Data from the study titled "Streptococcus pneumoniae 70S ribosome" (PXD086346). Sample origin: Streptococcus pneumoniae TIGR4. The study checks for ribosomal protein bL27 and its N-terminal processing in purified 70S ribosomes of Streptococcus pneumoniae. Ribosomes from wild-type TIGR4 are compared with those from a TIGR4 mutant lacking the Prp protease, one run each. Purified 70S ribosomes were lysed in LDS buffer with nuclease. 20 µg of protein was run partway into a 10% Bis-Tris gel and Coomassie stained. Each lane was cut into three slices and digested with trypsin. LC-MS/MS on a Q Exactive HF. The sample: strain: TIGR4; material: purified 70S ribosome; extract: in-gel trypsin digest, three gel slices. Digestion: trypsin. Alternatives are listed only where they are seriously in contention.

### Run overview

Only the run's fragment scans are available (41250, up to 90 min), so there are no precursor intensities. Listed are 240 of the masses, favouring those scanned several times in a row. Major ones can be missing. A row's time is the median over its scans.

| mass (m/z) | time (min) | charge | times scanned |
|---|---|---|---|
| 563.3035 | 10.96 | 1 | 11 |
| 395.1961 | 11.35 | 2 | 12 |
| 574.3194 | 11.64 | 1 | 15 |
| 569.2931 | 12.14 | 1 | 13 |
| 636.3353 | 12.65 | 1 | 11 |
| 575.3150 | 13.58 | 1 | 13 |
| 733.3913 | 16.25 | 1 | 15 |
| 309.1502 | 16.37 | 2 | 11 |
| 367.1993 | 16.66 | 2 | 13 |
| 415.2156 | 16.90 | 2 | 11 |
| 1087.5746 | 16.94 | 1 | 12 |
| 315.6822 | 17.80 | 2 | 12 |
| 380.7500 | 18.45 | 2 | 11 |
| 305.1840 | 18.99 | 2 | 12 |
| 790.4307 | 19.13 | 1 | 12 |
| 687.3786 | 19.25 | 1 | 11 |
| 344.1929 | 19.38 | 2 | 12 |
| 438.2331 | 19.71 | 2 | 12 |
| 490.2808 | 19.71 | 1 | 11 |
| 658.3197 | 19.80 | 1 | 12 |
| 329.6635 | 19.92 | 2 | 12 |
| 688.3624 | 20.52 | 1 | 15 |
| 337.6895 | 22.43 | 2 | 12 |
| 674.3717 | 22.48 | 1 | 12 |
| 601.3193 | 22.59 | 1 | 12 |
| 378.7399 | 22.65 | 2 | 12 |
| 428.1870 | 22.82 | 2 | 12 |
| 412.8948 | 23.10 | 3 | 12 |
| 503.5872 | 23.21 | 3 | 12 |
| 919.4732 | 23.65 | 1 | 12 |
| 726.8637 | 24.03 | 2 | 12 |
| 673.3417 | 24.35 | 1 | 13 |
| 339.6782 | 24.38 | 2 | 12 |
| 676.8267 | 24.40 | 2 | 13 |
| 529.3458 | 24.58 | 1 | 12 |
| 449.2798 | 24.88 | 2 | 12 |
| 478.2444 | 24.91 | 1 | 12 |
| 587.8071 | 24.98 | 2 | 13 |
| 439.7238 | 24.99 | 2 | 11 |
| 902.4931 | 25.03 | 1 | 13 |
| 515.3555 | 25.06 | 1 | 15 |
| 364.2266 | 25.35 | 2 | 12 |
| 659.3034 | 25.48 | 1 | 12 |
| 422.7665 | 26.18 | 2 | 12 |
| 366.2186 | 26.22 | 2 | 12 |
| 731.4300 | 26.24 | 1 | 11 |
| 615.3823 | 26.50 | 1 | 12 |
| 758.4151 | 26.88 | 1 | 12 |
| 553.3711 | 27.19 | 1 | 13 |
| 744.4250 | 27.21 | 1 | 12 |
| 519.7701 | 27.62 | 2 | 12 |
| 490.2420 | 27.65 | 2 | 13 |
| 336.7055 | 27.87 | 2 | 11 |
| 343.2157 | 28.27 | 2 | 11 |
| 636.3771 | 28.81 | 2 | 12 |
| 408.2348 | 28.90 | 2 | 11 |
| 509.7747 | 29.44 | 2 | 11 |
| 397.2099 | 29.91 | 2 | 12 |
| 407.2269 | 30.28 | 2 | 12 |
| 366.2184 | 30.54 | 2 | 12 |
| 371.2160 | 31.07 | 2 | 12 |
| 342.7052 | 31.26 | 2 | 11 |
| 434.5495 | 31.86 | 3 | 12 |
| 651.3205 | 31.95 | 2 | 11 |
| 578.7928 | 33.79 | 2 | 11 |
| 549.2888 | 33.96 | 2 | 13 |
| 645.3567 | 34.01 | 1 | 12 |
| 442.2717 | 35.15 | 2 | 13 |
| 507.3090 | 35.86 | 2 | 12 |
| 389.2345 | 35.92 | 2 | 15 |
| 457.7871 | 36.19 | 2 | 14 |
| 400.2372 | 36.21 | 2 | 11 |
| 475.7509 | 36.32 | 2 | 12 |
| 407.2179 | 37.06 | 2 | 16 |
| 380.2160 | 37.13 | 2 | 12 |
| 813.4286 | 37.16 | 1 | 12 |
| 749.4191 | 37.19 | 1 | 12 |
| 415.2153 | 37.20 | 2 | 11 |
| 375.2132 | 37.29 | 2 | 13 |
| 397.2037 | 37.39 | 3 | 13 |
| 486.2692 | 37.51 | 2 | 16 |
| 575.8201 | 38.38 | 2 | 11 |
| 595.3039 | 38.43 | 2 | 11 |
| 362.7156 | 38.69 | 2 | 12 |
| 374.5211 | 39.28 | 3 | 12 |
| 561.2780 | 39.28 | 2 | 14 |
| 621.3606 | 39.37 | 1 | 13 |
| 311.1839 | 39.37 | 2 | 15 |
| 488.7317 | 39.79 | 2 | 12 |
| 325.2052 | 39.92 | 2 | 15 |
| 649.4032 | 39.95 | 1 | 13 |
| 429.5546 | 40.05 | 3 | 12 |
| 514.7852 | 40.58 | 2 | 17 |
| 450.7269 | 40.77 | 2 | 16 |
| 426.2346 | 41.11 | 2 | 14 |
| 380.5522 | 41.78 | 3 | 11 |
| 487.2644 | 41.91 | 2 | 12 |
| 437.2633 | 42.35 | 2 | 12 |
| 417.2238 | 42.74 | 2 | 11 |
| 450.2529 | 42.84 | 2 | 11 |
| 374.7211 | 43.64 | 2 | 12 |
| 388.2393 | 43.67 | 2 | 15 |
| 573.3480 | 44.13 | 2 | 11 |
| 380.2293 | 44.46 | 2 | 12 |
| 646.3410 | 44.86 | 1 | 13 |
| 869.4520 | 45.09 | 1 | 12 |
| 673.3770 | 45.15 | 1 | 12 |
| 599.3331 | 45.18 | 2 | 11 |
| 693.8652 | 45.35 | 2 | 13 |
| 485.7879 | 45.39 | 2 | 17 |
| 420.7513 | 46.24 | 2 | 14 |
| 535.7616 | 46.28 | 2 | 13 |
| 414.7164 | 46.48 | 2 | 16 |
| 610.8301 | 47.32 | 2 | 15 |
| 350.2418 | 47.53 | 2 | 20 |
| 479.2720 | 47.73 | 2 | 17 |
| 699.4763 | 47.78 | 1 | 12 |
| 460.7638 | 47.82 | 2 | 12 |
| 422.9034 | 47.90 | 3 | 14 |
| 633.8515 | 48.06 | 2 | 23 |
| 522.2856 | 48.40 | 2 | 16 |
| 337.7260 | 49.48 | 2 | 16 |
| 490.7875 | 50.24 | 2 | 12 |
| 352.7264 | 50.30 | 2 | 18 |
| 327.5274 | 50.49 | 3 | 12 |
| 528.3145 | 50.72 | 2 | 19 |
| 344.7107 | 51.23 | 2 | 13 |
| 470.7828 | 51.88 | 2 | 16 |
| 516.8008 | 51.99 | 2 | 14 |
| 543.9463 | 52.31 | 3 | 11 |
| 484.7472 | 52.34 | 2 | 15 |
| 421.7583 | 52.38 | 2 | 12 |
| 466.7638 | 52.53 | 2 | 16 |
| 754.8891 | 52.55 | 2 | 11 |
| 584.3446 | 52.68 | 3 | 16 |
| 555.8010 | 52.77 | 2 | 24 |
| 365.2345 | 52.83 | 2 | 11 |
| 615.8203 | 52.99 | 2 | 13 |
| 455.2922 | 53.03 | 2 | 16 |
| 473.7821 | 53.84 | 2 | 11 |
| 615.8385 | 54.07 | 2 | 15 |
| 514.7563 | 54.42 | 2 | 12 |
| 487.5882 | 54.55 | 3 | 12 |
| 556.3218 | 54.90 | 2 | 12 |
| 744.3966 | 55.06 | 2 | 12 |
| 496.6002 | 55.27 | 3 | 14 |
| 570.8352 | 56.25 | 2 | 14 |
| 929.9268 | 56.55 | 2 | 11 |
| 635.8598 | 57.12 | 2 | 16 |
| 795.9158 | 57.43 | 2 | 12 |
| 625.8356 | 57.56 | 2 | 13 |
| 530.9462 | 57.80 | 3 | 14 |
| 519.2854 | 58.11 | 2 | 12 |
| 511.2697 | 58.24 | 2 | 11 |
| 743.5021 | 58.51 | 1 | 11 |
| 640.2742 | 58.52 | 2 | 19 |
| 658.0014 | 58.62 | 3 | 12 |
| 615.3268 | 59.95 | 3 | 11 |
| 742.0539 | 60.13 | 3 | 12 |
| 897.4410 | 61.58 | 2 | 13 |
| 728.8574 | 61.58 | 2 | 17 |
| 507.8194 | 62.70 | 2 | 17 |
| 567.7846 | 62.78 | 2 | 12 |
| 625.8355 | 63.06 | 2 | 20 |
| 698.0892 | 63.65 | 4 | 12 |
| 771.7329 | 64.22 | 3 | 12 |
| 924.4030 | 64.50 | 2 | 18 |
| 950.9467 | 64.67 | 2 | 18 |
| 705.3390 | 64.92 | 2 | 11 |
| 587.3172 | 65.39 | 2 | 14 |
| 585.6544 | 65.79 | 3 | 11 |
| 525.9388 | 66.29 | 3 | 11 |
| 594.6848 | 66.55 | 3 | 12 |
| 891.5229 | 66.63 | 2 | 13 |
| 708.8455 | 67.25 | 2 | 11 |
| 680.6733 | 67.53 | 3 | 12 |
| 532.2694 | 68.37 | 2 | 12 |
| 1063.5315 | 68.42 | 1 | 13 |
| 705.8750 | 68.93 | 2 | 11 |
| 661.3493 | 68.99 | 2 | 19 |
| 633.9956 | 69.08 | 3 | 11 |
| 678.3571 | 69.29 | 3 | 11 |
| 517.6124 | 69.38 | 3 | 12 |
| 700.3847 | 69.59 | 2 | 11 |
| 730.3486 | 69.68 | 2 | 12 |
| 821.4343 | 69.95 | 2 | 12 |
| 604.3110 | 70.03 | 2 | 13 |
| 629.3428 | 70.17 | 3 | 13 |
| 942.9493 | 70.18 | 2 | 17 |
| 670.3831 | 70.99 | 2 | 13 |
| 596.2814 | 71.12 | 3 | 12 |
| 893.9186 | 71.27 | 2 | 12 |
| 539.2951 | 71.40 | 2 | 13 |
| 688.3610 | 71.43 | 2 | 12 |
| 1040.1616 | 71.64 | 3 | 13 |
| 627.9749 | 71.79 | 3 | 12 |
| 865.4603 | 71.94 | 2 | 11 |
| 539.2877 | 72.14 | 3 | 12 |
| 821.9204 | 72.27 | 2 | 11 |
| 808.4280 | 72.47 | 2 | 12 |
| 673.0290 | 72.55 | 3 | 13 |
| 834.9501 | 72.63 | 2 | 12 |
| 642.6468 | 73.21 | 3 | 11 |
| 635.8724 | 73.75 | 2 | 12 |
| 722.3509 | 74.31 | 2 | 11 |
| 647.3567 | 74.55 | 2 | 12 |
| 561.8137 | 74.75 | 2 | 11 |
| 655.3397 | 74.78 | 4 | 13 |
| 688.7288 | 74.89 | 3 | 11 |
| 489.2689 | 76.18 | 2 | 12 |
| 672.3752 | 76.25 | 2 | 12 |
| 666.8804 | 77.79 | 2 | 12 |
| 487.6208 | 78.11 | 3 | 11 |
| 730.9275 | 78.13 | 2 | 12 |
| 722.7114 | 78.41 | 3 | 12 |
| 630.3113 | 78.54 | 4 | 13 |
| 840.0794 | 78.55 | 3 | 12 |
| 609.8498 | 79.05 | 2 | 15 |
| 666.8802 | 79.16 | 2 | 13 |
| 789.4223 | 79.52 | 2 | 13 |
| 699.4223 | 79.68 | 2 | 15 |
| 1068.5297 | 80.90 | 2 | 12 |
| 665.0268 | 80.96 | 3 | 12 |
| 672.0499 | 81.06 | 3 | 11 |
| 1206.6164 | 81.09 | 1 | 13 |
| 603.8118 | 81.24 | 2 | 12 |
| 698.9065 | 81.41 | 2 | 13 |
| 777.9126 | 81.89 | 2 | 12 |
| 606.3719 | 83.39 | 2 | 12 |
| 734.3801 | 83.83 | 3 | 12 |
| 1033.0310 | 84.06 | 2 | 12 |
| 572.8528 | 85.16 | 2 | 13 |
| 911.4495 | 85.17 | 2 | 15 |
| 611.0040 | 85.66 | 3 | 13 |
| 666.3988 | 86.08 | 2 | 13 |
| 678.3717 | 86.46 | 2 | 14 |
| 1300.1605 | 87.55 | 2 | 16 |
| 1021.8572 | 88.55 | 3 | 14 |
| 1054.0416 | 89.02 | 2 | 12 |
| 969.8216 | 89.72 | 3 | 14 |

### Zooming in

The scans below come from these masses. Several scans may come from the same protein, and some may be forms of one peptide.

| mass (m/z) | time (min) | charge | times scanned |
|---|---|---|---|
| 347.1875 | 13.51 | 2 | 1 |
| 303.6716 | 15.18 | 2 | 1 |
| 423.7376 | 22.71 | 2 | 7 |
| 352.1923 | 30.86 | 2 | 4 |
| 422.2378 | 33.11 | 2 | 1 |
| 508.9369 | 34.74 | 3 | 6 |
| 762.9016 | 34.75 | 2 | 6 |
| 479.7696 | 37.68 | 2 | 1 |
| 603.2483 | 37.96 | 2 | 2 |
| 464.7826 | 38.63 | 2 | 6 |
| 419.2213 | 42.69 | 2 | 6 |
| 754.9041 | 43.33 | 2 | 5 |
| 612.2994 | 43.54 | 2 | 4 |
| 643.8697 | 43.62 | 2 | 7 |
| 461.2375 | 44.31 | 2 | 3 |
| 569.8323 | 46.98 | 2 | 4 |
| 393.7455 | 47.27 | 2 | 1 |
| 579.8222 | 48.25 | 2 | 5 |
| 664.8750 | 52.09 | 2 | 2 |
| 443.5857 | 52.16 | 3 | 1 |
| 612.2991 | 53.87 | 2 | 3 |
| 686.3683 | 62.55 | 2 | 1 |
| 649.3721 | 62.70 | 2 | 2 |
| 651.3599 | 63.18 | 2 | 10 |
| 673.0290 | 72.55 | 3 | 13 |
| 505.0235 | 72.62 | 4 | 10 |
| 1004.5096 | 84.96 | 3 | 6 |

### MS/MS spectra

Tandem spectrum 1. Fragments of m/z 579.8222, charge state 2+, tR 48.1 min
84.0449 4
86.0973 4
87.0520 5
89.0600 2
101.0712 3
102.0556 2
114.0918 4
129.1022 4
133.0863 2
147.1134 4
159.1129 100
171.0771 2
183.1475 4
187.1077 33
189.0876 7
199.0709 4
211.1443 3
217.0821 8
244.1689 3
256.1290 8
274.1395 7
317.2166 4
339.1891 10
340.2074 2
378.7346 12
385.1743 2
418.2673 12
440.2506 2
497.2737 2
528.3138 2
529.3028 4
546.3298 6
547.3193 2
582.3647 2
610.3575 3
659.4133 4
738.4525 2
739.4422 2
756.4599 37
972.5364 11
Plausible peptides: {"SVSEPLQTGLK": "near certain, 99%"}
Fragment annotation:
| m/z | ion |
|---|---|
| 84.0449 | immonium E-H2O |
| 86.0973 | immonium L/I |
| 101.0712 | immonium Q |
| 102.0556 | immonium E |
| 129.1022 | y1-H2O+ |
| 147.1134 | y1+ |
| 159.1129 | a2+ |
| 183.1475 | int(PL-CO) |
| 187.1077 | b2+ |
| 189.0876 | int(SE-CO) |
| 199.0709 | int(SE-H2O) |
| 211.1443 | int(PL) |
| 217.0821 | int(SE) |
| 256.1290 | b3-H2O+ |
| 274.1395 | b3+ |
| 317.2166 | y3+ |
| 378.7346 | y7++ |
| 385.1743 | b4-H2O+ |
| 418.2673 | y4+ |
| 440.2506 | int(PLQT) |
| 497.2737 | int(PLQTG) |
| 528.3138 | y5-H2O+ |
| 529.3028 | y5-NH3+ |
| 546.3298 | y5+ |
| 610.3575 | int(PLQTGL) |
| 659.4133 | y6+ |
| 738.4525 | y7-H2O+ |
| 739.4422 | y7-NH3+ |
| 756.4599 | y7+ |
| 972.5364 | y9+ |

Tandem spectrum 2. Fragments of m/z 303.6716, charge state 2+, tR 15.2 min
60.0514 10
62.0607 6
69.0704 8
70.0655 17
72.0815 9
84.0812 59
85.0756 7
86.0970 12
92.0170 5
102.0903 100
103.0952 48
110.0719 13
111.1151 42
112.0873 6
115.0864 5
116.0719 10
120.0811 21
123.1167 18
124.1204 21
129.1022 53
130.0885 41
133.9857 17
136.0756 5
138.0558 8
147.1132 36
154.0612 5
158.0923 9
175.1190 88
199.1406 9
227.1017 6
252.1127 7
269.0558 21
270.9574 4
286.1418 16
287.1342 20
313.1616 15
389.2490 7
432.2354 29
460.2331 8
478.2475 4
Plausible peptides: none found

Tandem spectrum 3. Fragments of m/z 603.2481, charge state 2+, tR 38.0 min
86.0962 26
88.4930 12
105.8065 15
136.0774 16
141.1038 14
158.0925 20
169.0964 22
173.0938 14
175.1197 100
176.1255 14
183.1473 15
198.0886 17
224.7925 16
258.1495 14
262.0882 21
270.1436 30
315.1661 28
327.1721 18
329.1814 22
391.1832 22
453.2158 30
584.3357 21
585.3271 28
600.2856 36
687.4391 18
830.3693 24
Plausible peptides: {"M(+15.99)NNTEFYDR": "near certain, 99%"}
Fragment annotation:
| m/z | ion |
|---|---|
| 136.0774 | immonium Y |
| 158.0925 | y1-NH3+ |
| 175.1197 | y1+ |
| 198.0886 | b2-CH4SO+ |
| 262.0882 | b2+ |
| 453.2158 | y3+ |
| 600.2856 | y4+ |
| 830.3693 | y6+ |

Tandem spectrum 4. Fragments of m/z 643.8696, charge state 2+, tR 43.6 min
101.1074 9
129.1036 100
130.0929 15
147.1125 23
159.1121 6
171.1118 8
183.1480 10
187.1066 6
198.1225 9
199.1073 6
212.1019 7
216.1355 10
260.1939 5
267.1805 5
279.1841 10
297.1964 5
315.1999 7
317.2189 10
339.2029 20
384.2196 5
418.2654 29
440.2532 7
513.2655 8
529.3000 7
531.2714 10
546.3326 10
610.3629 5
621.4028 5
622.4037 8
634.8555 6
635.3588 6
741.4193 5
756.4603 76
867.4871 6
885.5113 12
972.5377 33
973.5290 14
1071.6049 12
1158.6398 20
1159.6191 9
Compared with scan 1, this peptide measures about 128.09 Da heavier. Recurring here: scan 1's y1+, y3+, y4+, y5+, y7+ and y9+. Shifted by that mass: that scan's b2+ to 315.1999 (b3+ here).
Plausible peptides: {"KSVSEPLQTGLK": "near certain, 99%"}
Fragment annotation:
| m/z | ion |
|---|---|
| 101.1074 | a1+ |
| 129.1036 | y1-H2O+ |
| 147.1125 | y1+ |
| 159.1121 | int(SV-CO) |
| 171.1118 | int(GL) |
| 187.1066 | int(SV) |
| 198.1225 | b2-H2O+ |
| 199.1073 | b2-NH3+ |
| 216.1355 | b2+ |
| 260.1939 | y2+ |
| 297.1964 | b3-H2O+ |
| 315.1999 | b3+ |
| 317.2189 | y3+ |
| 339.2029 | int(PLQ) |
| 384.2196 | b4-H2O+ |
| 418.2654 | y4+ |
| 440.2532 | int(PLQT) |
| 513.2655 | b5-H2O+ |
| 529.3000 | y5-NH3+ |
| 531.2714 | b5+ |
| 546.3326 | y5+ |
| 634.8555 | precursor-H2O++ |
| 635.3588 | precursor-NH3++ |
| 741.4193 | b7+ |
| 756.4603 | y7+ |
| 867.4871 | y8-H2O+ |
| 885.5113 | y8+ |
| 972.5377 | y9+ |
| 1071.6049 | y10+ |
| 1158.6398 | y11+ |

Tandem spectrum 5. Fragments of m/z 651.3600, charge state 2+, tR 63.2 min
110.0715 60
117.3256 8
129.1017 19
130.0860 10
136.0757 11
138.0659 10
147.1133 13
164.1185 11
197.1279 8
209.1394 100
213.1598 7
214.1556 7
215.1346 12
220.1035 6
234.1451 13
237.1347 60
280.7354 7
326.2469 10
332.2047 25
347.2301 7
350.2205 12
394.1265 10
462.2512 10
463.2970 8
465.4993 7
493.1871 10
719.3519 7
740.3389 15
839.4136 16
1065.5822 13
Plausible peptides: {"HVLIVYDDLSK": "near certain, 99%"}
Fragment annotation:
| m/z | ion |
|---|---|
| 110.0715 | immonium H |
| 129.1017 | y1-H2O+ |
| 130.0860 | y1-NH3+ |
| 136.0757 | immonium Y |
| 147.1133 | y1+ |
| 209.1394 | a2+ |
| 213.1598 | int(VL) |
| 234.1451 | y2+ |
| 237.1347 | b2+ |
| 332.2047 | b3-H2O+ |
| 347.2301 | y3+ |
| 350.2205 | b3+ |
| 394.1265 | int(YDD) |
| 462.2512 | y4+ |
| 463.2970 | b4+ |
| 740.3389 | y6+ |
| 839.4136 | y7+ |
| 1065.5822 | y9+ |

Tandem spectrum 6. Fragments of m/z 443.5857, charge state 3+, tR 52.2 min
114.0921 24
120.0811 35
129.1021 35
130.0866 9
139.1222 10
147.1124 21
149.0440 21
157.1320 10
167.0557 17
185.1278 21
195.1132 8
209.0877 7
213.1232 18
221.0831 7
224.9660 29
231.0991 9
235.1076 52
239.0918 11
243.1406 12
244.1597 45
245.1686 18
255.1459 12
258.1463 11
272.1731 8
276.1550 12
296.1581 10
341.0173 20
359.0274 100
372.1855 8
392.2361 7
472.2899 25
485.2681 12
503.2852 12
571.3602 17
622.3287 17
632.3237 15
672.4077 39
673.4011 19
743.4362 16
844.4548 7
Plausible peptides: {"INKEVIENLEK": "very likely, 90%"}
Fragment annotation:
| m/z | ion |
|---|---|
| 129.1021 | y1-H2O+ |
| 130.0866 | y1-NH3+ |
| 147.1124 | y1+ |
| 243.1406 | b4++ |
| 258.1463 | y2-H2O+ |
| 276.1550 | y2+ |
| 485.2681 | b4+ |
| 503.2852 | y4+ |
| 632.3237 | y5+ |

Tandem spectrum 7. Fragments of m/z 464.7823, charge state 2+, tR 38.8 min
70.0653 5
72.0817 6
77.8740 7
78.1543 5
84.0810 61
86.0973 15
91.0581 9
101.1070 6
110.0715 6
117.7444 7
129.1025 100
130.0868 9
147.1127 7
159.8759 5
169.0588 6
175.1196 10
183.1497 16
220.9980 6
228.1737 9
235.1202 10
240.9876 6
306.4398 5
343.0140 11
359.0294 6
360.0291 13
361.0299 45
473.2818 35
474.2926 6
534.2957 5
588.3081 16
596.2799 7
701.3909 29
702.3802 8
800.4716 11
Plausible peptides: {"KVIDALGGR": "near certain, 99%"}
Fragment annotation:
| m/z | ion |
|---|---|
| 72.0817 | immonium V |
| 84.0810 | immonium K-NH3 |
| 86.0973 | immonium L/I |
| 101.1070 | a1+ |
| 175.1196 | y1+ |
| 228.1737 | b2+ |
| 473.2818 | y5+ |
| 588.3081 | y6+ |
| 701.3909 | y7+ |
| 800.4716 | y8+ |

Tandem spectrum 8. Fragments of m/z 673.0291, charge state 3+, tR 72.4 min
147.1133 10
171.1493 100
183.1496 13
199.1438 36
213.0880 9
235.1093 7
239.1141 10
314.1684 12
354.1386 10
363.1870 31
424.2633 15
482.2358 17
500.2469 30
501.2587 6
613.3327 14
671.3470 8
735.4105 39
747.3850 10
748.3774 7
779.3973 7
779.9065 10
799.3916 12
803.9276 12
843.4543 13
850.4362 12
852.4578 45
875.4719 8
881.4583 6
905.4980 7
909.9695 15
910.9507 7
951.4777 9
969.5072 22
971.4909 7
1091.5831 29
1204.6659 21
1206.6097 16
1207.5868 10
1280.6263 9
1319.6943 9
Plausible peptides: {"VVDPLGRPVDGLGEIHTDK": "near certain, 99%"}
Fragment annotation:
| m/z | ion |
|---|---|
| 147.1133 | y1+ |
| 171.1493 | a2+ |
| 199.1438 | b2+ |
| 213.0880 | int(DP) |
| 239.1141 | int(HT) |
| 314.1684 | b3+ |
| 354.1386 | int(HTD) |
| 363.1870 | y3+ |
| 424.2633 | int(PLGR) |
| 482.2358 | y4-H2O+ |
| 500.2469 | y4+ |
| 613.3327 | y5+ |
| 747.3850 | y14++ |
| 799.3916 | y7+ |
| 803.9276 | y15++ |
| 843.4543 | y16-H2O++ |
| 852.4578 | y16++ |
| 909.9695 | y17++ |
| 951.4777 | y9-H2O+ |
| 969.5072 | y9+ |
| 1280.6263 | y12+ |

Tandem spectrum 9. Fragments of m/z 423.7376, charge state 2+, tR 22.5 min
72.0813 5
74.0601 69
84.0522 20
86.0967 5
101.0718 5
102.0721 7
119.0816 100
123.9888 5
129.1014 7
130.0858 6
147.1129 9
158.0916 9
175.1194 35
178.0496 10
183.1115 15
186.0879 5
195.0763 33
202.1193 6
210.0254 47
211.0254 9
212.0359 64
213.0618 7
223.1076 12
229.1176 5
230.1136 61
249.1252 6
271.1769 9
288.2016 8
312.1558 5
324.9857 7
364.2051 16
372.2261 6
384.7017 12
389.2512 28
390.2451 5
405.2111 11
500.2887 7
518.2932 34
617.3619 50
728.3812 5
Plausible peptides: {"TQVETLR": "near certain, 99%"}
Fragment annotation:
| m/z | ion |
|---|---|
| 72.0813 | immonium V |
| 74.0601 | a1+ |
| 86.0967 | immonium L/I |
| 101.0718 | immonium Q |
| 158.0916 | y1-NH3+ |
| 175.1194 | y1+ |
| 202.1193 | a2+ |
| 229.1176 | int(VE) |
| 230.1136 | b2+ |
| 271.1769 | y2-NH3+ |
| 288.2016 | y2+ |
| 312.1558 | b3-NH3+ |
| 364.2051 | y6-H2O++ |
| 372.2261 | y3-NH3+ |
| 389.2512 | y3+ |
| 518.2932 | y4+ |
| 617.3619 | y5+ |

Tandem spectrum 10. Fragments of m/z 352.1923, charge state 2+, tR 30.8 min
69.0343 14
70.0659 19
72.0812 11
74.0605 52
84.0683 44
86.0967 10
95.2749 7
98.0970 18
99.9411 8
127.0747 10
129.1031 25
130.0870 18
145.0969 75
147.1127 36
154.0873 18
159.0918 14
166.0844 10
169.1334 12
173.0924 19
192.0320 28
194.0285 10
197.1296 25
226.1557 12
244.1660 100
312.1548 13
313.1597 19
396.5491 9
Plausible peptides: no reliable match

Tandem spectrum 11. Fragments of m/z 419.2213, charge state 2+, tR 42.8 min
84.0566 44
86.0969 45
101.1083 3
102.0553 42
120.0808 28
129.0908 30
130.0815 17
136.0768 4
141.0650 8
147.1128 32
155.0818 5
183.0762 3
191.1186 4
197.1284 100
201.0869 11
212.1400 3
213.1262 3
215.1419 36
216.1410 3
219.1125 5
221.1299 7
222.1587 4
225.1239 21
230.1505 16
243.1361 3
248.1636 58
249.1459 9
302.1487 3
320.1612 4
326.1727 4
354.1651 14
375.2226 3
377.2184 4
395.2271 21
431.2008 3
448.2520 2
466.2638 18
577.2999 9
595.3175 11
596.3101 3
Plausible peptides: {"ELEAFTK": "near certain, 98%"}
Fragment annotation:
| m/z | ion |
|---|---|
| 86.0969 | immonium L/I |
| 101.1083 | immonium K |
| 102.0553 | a1+ |
| 120.0808 | immonium F |
| 147.1128 | y1+ |
| 183.0762 | int(EA-H2O) |
| 191.1186 | int(AF-CO) |
| 201.0869 | int(EA) |
| 215.1419 | a2+ |
| 219.1125 | int(AF) |
| 225.1239 | b2-H2O+ |
| 230.1505 | y2-H2O+ |
| 243.1361 | b2+ |
| 248.1636 | y2+ |
| 302.1487 | int(AFT-H2O) |
| 320.1612 | int(AFT) |
| 354.1651 | b3-H2O+ |
| 377.2184 | y3-H2O+ |
| 395.2271 | y3+ |
| 448.2520 | y4-H2O+ |
| 466.2638 | y4+ |
| 577.2999 | y5-H2O+ |
| 595.3175 | y5+ |

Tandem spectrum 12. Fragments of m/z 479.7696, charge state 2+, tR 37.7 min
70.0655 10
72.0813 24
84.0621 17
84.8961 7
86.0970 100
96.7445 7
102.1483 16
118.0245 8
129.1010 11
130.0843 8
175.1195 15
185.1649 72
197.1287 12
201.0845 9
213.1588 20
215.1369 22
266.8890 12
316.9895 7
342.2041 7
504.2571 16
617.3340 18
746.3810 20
Plausible peptides: {"LVELTNNR": "near certain, 99%"}
Fragment annotation:
| m/z | ion |
|---|---|
| 72.0813 | immonium V |
| 86.0970 | immonium L/I |
| 175.1195 | y1+ |
| 185.1649 | a2+ |
| 213.1588 | b2+ |
| 342.2041 | b3+ |
| 504.2571 | y4+ |
| 617.3340 | y5+ |
| 746.3810 | y6+ |

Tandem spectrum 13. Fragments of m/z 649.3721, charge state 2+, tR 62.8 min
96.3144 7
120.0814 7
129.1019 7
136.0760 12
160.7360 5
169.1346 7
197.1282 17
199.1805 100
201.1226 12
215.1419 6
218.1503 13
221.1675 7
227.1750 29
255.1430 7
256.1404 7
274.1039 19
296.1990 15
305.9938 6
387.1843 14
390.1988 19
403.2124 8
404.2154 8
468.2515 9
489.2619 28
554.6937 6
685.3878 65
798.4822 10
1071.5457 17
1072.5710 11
Plausible peptides: {"IISADIPVVGDAK": "near certain, 99%"}
Fragment annotation:
| m/z | ion |
|---|---|
| 129.1019 | y1-H2O+ |
| 169.1346 | int(PV-CO) |
| 197.1282 | int(PV) |
| 199.1805 | a2+ |
| 201.1226 | y2-NH3+ |
| 218.1503 | y2+ |
| 227.1750 | b2+ |
| 274.1039 | int(SAD) |
| 296.1990 | b3-H2O+ |
| 390.1988 | y4+ |
| 489.2619 | y5+ |
| 685.3878 | y7+ |
| 798.4822 | y8+ |

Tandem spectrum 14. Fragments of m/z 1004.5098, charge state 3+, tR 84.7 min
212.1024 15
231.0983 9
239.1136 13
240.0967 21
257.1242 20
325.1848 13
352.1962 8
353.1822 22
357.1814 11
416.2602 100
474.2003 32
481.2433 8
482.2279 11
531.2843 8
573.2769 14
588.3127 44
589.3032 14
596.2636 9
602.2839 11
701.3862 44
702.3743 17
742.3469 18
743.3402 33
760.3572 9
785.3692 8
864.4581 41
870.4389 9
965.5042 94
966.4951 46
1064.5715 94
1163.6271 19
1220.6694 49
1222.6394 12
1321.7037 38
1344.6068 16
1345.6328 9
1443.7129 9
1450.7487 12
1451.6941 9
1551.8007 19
Plausible peptides: {"QQIENFKPNFDVTETGVVTYIGDGIAR": "near certain, 99%"}
Fragment annotation:
| m/z | ion |
|---|---|
| 212.1024 | int(PN) |
| 231.0983 | int(TE) |
| 239.1136 | b2-H2O+ |
| 240.0967 | b2-NH3+ |
| 257.1242 | b2+ |
| 352.1962 | b3-H2O+ |
| 353.1822 | b3-NH3+ |
| 416.2602 | y4+ |
| 474.2003 | int(PNFD) |
| 481.2433 | b4-H2O+ |
| 482.2279 | b4-NH3+ |
| 531.2843 | y5+ |
| 588.3127 | y6+ |
| 596.2636 | b5-NH3+ |
| 701.3862 | y7+ |
| 742.3469 | b6-H2O+ |
| 743.3402 | b6-NH3+ |
| 760.3572 | b6+ |
| 864.4581 | y8+ |
| 870.4389 | b7-H2O+ |
| 965.5042 | y9+ |
| 1064.5715 | y10+ |
| 1163.6271 | y11+ |
| 1220.6694 | y12+ |
| 1321.7037 | y13+ |
| 1344.6068 | b11-NH3+ |
| 1443.7129 | b12-NH3+ |
| 1450.7487 | y14+ |
| 1551.8007 | y15+ |

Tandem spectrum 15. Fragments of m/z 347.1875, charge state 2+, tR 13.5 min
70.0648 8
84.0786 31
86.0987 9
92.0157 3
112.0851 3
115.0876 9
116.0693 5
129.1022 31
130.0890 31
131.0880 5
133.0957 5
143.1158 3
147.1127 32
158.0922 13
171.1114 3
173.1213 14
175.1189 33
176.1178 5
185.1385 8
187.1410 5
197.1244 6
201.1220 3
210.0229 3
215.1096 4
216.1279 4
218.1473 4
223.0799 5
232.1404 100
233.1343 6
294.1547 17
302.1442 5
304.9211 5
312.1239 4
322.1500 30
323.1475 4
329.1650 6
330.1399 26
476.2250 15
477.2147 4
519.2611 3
Plausible peptides: no reliable match

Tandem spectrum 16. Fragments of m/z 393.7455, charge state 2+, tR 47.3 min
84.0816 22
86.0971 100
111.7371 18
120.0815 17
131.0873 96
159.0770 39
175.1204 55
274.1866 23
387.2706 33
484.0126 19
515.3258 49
Plausible peptides: {"SALQLVR": "near certain, 99%"}
Fragment annotation:
| m/z | ion |
|---|---|
| 86.0971 | immonium L/I |
| 159.0770 | b2+ |
| 175.1204 | y1+ |
| 274.1866 | y2+ |
| 387.2706 | y3+ |
| 515.3258 | y4+ |

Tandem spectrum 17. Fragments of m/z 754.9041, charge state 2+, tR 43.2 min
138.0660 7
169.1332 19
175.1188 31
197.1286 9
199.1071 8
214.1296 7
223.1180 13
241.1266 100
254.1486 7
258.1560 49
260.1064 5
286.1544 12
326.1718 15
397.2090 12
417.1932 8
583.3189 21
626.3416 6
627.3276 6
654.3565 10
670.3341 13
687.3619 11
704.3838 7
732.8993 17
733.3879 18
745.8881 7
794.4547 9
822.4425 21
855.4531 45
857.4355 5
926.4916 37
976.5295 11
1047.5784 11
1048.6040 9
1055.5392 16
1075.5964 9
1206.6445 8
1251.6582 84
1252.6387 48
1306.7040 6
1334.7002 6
Plausible peptides: {"TRPVEAPAPGVMQR": "near certain, 99%"}
Fragment annotation:
| m/z | ion |
|---|---|
| 169.1332 | int(PV-CO) |
| 175.1188 | y1+ |
| 197.1286 | int(PV) |
| 241.1266 | b2-NH3+ |
| 258.1560 | b2+ |
| 260.1064 | int(MQ) |
| 286.1544 | y2-NH3+ |
| 326.1718 | int(PVE) |
| 397.2090 | int(PVEA) |
| 417.1932 | y3-NH3+ |
| 583.3189 | b5+ |
| 626.3416 | y12++ |
| 654.3565 | b6+ |
| 670.3341 | y6-NH3+ |
| 687.3619 | y6+ |
| 704.3838 | y13++ |
| 733.3879 | b7-H2O+ |
| 745.8881 | precursor-H2O++ |
| 794.4547 | a8+ |
| 822.4425 | b8+ |
| 855.4531 | y8+ |
| 926.4916 | y9+ |
| 976.5295 | b10+ |
| 1055.5392 | y10+ |
| 1075.5964 | b11+ |
| 1206.6445 | b12+ |
| 1251.6582 | y12+ |
| 1306.7040 | a13+ |
| 1334.7002 | b13+ |

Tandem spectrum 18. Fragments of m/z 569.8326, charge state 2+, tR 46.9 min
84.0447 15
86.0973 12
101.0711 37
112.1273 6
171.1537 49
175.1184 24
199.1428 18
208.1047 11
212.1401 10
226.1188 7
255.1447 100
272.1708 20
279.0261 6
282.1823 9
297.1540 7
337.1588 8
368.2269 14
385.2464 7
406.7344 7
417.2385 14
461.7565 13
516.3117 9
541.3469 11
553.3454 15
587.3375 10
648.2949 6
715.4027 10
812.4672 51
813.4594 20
Plausible peptides: {"VVQPQAVIER": "near certain, 99%"}
Fragment annotation:
| m/z | ion |
|---|---|
| 84.0447 | immonium E-H2O |
| 86.0973 | immonium L/I |
| 101.0711 | immonium Q |
| 175.1184 | y1+ |
| 199.1428 | b2+ |
| 297.1540 | int(PQA) |
| 406.7344 | y7++ |
| 417.2385 | y3+ |
| 461.7565 | y8-H2O++ |
| 516.3117 | y4+ |
| 715.4027 | y6+ |
| 812.4672 | y7+ |

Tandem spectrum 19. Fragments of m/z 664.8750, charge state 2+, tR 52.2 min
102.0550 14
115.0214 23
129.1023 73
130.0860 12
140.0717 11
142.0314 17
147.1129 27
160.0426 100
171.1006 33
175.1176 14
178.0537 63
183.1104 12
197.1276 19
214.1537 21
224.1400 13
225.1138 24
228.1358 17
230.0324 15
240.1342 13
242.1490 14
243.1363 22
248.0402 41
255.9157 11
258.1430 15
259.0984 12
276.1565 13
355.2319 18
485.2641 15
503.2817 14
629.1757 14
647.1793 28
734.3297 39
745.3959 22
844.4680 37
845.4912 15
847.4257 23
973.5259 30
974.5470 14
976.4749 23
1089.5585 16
The same neutral mass as scan 6, in a different charge state and at about the same time. Shared peaks include scan 6's b4+, y1+, y2+ and y4+.
Plausible peptides: {"INKEVIENLEK": "near certain, 99%"}
Fragment annotation:
| m/z | ion |
|---|---|
| 102.0550 | immonium E |
| 129.1023 | y1-H2O+ |
| 130.0860 | y1-NH3+ |
| 147.1129 | y1+ |
| 228.1358 | b2+ |
| 258.1430 | y2-H2O+ |
| 276.1565 | y2+ |
| 485.2641 | b4+ |
| 503.2817 | y4+ |
| 745.3959 | y6+ |
| 844.4680 | y7+ |
| 973.5259 | y8+ |
Probable co-eluting peptide: QLLEISQETNR (2+, m/z 665.85): y1+ 175.1176, b2+ 242.1490, b3+ 355.2319, y7+ 847.4257, y8+ 976.4749, y9+ 1089.5585

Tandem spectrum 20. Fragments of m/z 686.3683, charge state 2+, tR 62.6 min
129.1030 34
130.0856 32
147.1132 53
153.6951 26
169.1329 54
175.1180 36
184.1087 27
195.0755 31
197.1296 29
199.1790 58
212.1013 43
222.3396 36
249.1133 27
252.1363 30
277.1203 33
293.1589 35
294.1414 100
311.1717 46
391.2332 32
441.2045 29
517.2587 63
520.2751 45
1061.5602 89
Plausible peptides: {"NPVGATQAIEMIK": "very likely, 90%"}
Fragment annotation:
| m/z | ion |
|---|---|
| 129.1030 | y1-H2O+ |
| 130.0856 | y1-NH3+ |
| 147.1132 | y1+ |
| 184.1087 | a2+ |
| 195.0755 | b2-NH3+ |
| 212.1013 | b2+ |
| 293.1589 | b3-H2O+ |
| 294.1414 | b3-NH3+ |
| 311.1717 | b3+ |
| 391.2332 | y3+ |
| 520.2751 | y4+ |
| 1061.5602 | y10+ |

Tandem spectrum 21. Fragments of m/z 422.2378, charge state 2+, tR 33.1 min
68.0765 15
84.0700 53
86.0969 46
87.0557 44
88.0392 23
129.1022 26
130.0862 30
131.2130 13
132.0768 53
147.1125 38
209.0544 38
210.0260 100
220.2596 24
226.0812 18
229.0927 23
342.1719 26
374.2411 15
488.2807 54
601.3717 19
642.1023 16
Plausible peptides: {"NQLNNLK": "very likely, 90%"}
Fragment annotation:
| m/z | ion |
|---|---|
| 86.0969 | immonium L/I |
| 87.0557 | a1+ |
| 129.1022 | y1-H2O+ |
| 130.0862 | y1-NH3+ |
| 147.1125 | y1+ |
| 226.0812 | b2-NH3+ |
| 374.2411 | y3+ |
| 488.2807 | y4+ |
| 601.3717 | y5+ |

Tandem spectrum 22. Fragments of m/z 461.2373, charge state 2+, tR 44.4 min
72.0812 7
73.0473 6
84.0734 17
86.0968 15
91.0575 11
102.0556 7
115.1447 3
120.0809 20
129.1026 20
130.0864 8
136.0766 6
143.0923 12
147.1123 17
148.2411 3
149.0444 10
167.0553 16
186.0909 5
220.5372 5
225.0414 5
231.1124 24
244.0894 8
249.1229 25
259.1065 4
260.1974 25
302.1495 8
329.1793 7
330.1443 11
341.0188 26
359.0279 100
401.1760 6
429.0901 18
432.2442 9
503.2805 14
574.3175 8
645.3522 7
Plausible peptides: {"EFAAAGDLK": "near certain, 99%"}
Fragment annotation:
| m/z | ion |
|---|---|
| 86.0968 | immonium L/I |
| 102.0556 | a1+ |
| 120.0809 | immonium F |
| 129.1026 | y1-H2O+ |
| 130.0864 | y1-NH3+ |
| 147.1123 | y1+ |
| 249.1229 | a2+ |
| 259.1065 | b2-H2O+ |
| 260.1974 | y2+ |
| 330.1443 | b3-H2O+ |
| 401.1760 | b4-H2O+ |
| 432.2442 | y4+ |
| 503.2805 | y5+ |
| 574.3175 | y6+ |
| 645.3522 | y7+ |

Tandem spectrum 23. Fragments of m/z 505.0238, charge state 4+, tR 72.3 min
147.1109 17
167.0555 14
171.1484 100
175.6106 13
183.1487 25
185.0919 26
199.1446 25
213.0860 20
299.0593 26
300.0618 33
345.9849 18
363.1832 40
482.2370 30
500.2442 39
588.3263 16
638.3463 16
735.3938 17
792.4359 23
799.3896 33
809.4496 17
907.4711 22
The same neutral mass as scan 8, at another charge and at about the same time. The peaks in common include that scan's b2+, y1+, y3+, y4+ and y7+.
Plausible peptides: {"VVDPLGRPVDGLGEIHTDK": "very likely, 90%"}
Fragment annotation:
| m/z | ion |
|---|---|
| 147.1109 | y1+ |
| 171.1484 | a2+ |
| 185.0919 | int(DP-CO) |
| 199.1446 | b2+ |
| 213.0860 | int(DP) |
| 363.1832 | y3+ |
| 482.2370 | y4-H2O+ |
| 500.2442 | y4+ |
| 638.3463 | b13++ |
| 799.3896 | y7+ |

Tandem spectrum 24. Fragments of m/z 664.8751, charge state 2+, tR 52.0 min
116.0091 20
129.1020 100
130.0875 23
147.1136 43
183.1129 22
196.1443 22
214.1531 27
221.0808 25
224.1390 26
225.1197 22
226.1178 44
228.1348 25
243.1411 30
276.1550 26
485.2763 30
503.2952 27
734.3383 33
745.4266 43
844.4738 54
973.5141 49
Same precursor as scan 19 and at about the same time. Shared peaks include scan 19's b2+, b4+, y1+, y2+, y7+ and y8+.
Plausible peptides: {"INKEVIENLEK": "near certain, 99%"}
Fragment annotation:
| m/z | ion |
|---|---|
| 129.1020 | y1-H2O+ |
| 130.0875 | y1-NH3+ |
| 147.1136 | y1+ |
| 228.1348 | b2+ |
| 276.1550 | y2+ |
| 485.2763 | b4+ |
| 844.4738 | y7+ |
| 973.5141 | y8+ |

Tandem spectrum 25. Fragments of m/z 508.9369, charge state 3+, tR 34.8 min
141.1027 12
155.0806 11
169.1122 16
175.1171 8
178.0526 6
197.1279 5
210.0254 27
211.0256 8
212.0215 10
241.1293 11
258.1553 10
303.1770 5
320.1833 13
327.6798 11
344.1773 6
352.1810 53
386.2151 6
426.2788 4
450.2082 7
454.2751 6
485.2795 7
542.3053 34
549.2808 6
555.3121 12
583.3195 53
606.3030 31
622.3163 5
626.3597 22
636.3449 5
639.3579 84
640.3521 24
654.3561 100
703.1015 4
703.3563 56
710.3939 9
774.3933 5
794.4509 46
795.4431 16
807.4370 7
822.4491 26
Compared with scan 17, this peptide measures about 16.00 Da heavier. Shared peaks include scan 17's b2+, b5+, b6+, b8+ and y1+. Moved by the same mass: that scan's y6+ to 703.3563.
Plausible peptides: {"TRPVEAPAPGVM(+15.99)QR": "near certain, 99%"}
Fragment annotation:
| m/z | ion |
|---|---|
| 155.0806 | int(PG) |
| 175.1171 | y1+ |
| 197.1279 | int(PV) |
| 241.1293 | b2-NH3+ |
| 258.1553 | b2+ |
| 303.1770 | y2+ |
| 320.1833 | y6-CH4SO++ |
| 327.6798 | b6++ |
| 352.1810 | y6++ |
| 386.2151 | y3-CH4SO+ |
| 426.2788 | a4+ |
| 450.2082 | y3+ |
| 454.2751 | b4+ |
| 485.2795 | y4-CH4SO+ |
| 542.3053 | y5-CH4SO+ |
| 549.2808 | y4+ |
| 583.3195 | b5+ |
| 606.3030 | y5+ |
| 626.3597 | a6+ |
| 636.3449 | b6-H2O+ |
| 639.3579 | y6-CH4SO+ |
| 654.3561 | b6+ |
| 703.3563 | y6+ |
| 710.3939 | y7-CH4SO+ |
| 774.3933 | y7+ |
| 794.4509 | a8+ |
| 822.4491 | b8+ |

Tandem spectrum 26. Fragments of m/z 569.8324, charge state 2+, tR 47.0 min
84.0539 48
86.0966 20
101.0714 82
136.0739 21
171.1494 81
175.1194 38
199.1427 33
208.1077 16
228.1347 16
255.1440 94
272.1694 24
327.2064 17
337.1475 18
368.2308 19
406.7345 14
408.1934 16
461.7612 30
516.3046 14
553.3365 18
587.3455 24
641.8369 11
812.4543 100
The same precursor as scan 18 and at about the same time. The peaks in common include that scan's b2+, y1+, y4+, y7+ and y7++.
Plausible peptides: {"VVQPQAVIER": "near certain, 99%"}
Fragment annotation:
| m/z | ion |
|---|---|
| 86.0966 | immonium L/I |
| 101.0714 | immonium Q |
| 171.1494 | a2+ |
| 175.1194 | y1+ |
| 199.1427 | b2+ |
| 228.1347 | int(VQ) |
| 327.2064 | b3+ |
| 406.7345 | y7++ |
| 461.7612 | y8-H2O++ |
| 516.3046 | y4+ |
| 587.3455 | y5+ |
| 812.4543 | y7+ |

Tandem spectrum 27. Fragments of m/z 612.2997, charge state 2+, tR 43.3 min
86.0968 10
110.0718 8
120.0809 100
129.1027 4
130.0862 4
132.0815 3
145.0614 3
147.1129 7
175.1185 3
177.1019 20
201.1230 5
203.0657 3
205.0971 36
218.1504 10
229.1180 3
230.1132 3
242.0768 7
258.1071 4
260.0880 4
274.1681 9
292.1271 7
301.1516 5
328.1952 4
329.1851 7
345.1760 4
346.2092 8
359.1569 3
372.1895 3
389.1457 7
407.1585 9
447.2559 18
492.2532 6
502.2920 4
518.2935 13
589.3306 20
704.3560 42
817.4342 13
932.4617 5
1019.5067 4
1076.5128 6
Plausible peptides: {"FGSDLDAATQAK": "near certain, 99%"}
Fragment annotation:
| m/z | ion |
|---|---|
| 86.0968 | immonium L/I |
| 120.0809 | immonium F |
| 129.1027 | y1-H2O+ |
| 130.0862 | y1-NH3+ |
| 145.0614 | int(GS) |
| 147.1129 | y1+ |
| 177.1019 | a2+ |
| 201.1230 | y2-NH3+ |
| 203.0657 | int(SD) |
| 205.0971 | b2+ |
| 218.1504 | y2+ |
| 229.1180 | int(DL) |
| 230.1132 | int(TQ) |
| 242.0768 | int(GSD-H2O) |
| 258.1071 | int(DAA) |
| 260.0880 | int(GSD) |
| 292.1271 | b3+ |
| 301.1516 | int(ATQ) |
| 328.1952 | y3-H2O+ |
| 329.1851 | y3-NH3+ |
| 346.2092 | y3+ |
| 359.1569 | int(DAAT) |
| 372.1895 | int(AATQ) |
| 389.1457 | b4-H2O+ |
| 407.1585 | b4+ |
| 447.2559 | y4+ |
| 518.2935 | y5+ |
| 589.3306 | y6+ |
| 704.3560 | y7+ |
| 817.4342 | y8+ |
| 932.4617 | y9+ |
| 1019.5067 | y10+ |
| 1076.5128 | y11+ |

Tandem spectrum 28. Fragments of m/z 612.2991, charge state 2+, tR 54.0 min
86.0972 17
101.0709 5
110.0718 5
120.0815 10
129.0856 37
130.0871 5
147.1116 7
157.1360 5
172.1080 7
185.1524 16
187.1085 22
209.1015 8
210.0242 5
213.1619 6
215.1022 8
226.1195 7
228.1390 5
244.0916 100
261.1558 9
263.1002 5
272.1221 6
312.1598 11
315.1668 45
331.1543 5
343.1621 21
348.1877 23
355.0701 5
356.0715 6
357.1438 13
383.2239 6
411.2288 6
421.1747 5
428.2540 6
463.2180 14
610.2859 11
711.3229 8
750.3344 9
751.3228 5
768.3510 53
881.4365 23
Plausible peptides: {"AGDVLGTFDSNK": "near certain, 99%"}
Fragment annotation:
| m/z | ion |
|---|---|
| 86.0972 | immonium L/I |
| 101.0709 | a2+ |
| 120.0815 | immonium F |
| 130.0871 | y1-NH3+ |
| 147.1116 | y1+ |
| 187.1085 | int(DV-CO) |
| 213.1619 | int(VL) |
| 215.1022 | int(DV) |
| 244.0916 | b3+ |
| 261.1558 | y2+ |
| 263.1002 | int(FD) |
| 272.1221 | int(GDV) |
| 315.1668 | a4+ |
| 343.1621 | b4+ |
| 348.1877 | y3+ |
| 421.1747 | int(GTFD) |
| 463.2180 | y4+ |
| 610.2859 | y5+ |
| 711.3229 | y6+ |
| 750.3344 | y7-H2O+ |
| 751.3228 | y7-NH3+ |
| 768.3510 | y7+ |
| 881.4365 | y8+ |

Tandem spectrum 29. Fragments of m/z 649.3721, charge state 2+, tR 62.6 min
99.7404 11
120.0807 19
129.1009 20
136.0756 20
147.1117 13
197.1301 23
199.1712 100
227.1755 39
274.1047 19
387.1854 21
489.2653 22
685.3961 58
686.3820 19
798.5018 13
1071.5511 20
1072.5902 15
Same precursor as scan 13 and at about the same time. The peaks in common include scan 13's b2+, y5+ and y7+.
Plausible peptides: {"IISADIPVVGDAK": "very likely, 90%"}
Fragment annotation:
| m/z | ion |
|---|---|
| 129.1009 | y1-H2O+ |
| 147.1117 | y1+ |
| 227.1755 | b2+ |
| 274.1047 | int(SAD) |
| 387.1854 | int(ISAD) |
| 489.2653 | y5+ |
| 685.3961 | y7+ |
| 1071.5511 | y11+ |

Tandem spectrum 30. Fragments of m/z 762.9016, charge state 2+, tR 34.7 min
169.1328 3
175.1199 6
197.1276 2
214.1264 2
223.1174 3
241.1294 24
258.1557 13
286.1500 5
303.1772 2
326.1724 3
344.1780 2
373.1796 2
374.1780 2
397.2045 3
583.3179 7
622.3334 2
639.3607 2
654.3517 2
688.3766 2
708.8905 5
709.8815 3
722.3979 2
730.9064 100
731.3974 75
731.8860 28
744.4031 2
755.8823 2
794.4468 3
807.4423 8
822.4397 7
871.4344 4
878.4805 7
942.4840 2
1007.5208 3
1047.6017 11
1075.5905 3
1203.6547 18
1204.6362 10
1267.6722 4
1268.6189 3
Same neutral mass as scan 25, in a different charge state and at about the same time. The peaks in common include scan 25's b2+, b5+, b6+, b8+, y1+ and y2+.
Plausible peptides: {"TRPVEAPAPGVM(+15.99)QR": "near certain, 99%"}
Fragment annotation:
| m/z | ion |
|---|---|
| 175.1199 | y1+ |
| 241.1294 | b2-NH3+ |
| 258.1557 | b2+ |
| 286.1500 | y2-NH3+ |
| 303.1772 | y2+ |
| 326.1724 | int(PVE) |
| 397.2045 | int(PVEA) |
| 583.3179 | b5+ |
| 639.3607 | y6-CH4SO+ |
| 654.3517 | b6+ |
| 730.9064 | precursor-CH4SO++ |
| 794.4468 | a8+ |
| 807.4423 | y8-CH4SO+ |
| 822.4397 | b8+ |
| 871.4344 | y8+ |
| 878.4805 | y9-CH4SO+ |
| 942.4840 | y9+ |
| 1007.5208 | y10-CH4SO+ |
| 1075.5905 | b11+ |

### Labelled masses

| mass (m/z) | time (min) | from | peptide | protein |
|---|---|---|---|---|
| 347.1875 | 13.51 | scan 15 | unknown | - |
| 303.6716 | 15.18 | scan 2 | unknown | - |
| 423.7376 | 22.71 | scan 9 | TQVETLR | atpA |
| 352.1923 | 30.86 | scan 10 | unknown | - |
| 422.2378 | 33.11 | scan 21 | NQLNNLK | Exported hydrophilic protein (A0A0H2UQV1) |
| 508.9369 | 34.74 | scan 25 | TRPVEAPAPGVM(+15.99)QR | atpA |
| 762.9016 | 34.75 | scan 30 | TRPVEAPAPGVM(+15.99)QR | atpA |
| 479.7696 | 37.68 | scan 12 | LVELTNNR | murT |
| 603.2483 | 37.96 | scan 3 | M(+15.99)NNTEFYDR | dnaJ |
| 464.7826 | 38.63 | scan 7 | KVIDALGGR | PTS system sucrose-specific EIIBCA component (A0A0H2UR65) |
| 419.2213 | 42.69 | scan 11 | ELEAFTK | atpA |
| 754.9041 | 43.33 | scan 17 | TRPVEAPAPGVMQR | atpA |
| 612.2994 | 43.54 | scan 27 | FGSDLDAATQAK | atpA |
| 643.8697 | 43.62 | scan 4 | KSVSEPLQTGLK | atpA |
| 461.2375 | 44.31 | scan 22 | EFAAAGDLK | dnaJ |
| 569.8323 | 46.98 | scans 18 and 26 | VVQPQAVIER | ilvB |
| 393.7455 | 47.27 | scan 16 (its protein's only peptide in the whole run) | SALQLVR | Probable peptidoglycan glycosyltransferase FtsW (A0A0H2UPV4) (rests on one peptide) |
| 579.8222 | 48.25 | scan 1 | SVSEPLQTGLK | atpA |
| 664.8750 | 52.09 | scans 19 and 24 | INKEVIENLEK | PTS system sucrose-specific EIIBCA component (A0A0H2UR65) |
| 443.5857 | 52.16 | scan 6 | INKEVIENLEK | PTS system sucrose-specific EIIBCA component (A0A0H2UR65) |
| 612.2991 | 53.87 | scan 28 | AGDVLGTFDSNK | PTS system sucrose-specific EIIBCA component (A0A0H2UR65) |
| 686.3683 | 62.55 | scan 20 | NPVGATQAIEMIK | murT |
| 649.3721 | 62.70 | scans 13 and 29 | IISADIPVVGDAK | ilvB |
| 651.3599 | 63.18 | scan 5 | HVLIVYDDLSK | atpA |
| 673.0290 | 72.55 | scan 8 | VVDPLGRPVDGLGEIHTDK | atpA |
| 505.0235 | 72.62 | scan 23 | VVDPLGRPVDGLGEIHTDK | atpA |
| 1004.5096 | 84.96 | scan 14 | QQIENFKPNFDVTETGVVTYIGDGIAR | atpA |

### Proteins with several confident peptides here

- Scans 1, 4, 5, 8, 9, 11, 14, 17, 23, 25, 27 and 30: 9 peptides of ATP synthase subunit alpha (atpA, Q97PT4). These scans cover residues 14-40, 107-151, 207-213, 255-265 and 391-409 of its 501 residues.
- Scans 3 and 22: 2 peptides of Chaperone protein DnaJ (dnaJ, P95830). These scans cover residues 1-9 and 351-359 of its 378 residues.
- Scans 6, 7, 19, 24 and 28: 3 peptides of PTS system sucrose-specific EIIBCA component (SP_1722, A0A0H2UR65). These scans cover residues 9-17, 40-50 and 574-585 of its 627 residues.
- Scans 12 and 20: 2 peptides of Lipid II isoglutaminyl synthase (glutamine-hydrolyzing) subunit MurT (murT, Q8DNZ9). These scans cover residues 244-251 and 322-334 of its 447 residues.
- Scans 13, 18, 26 and 29: 2 peptides of Acetolactate synthase (ilvB, A0A0H2UNK5). These scans cover residues 317-329 and 368-377 of its 566 residues.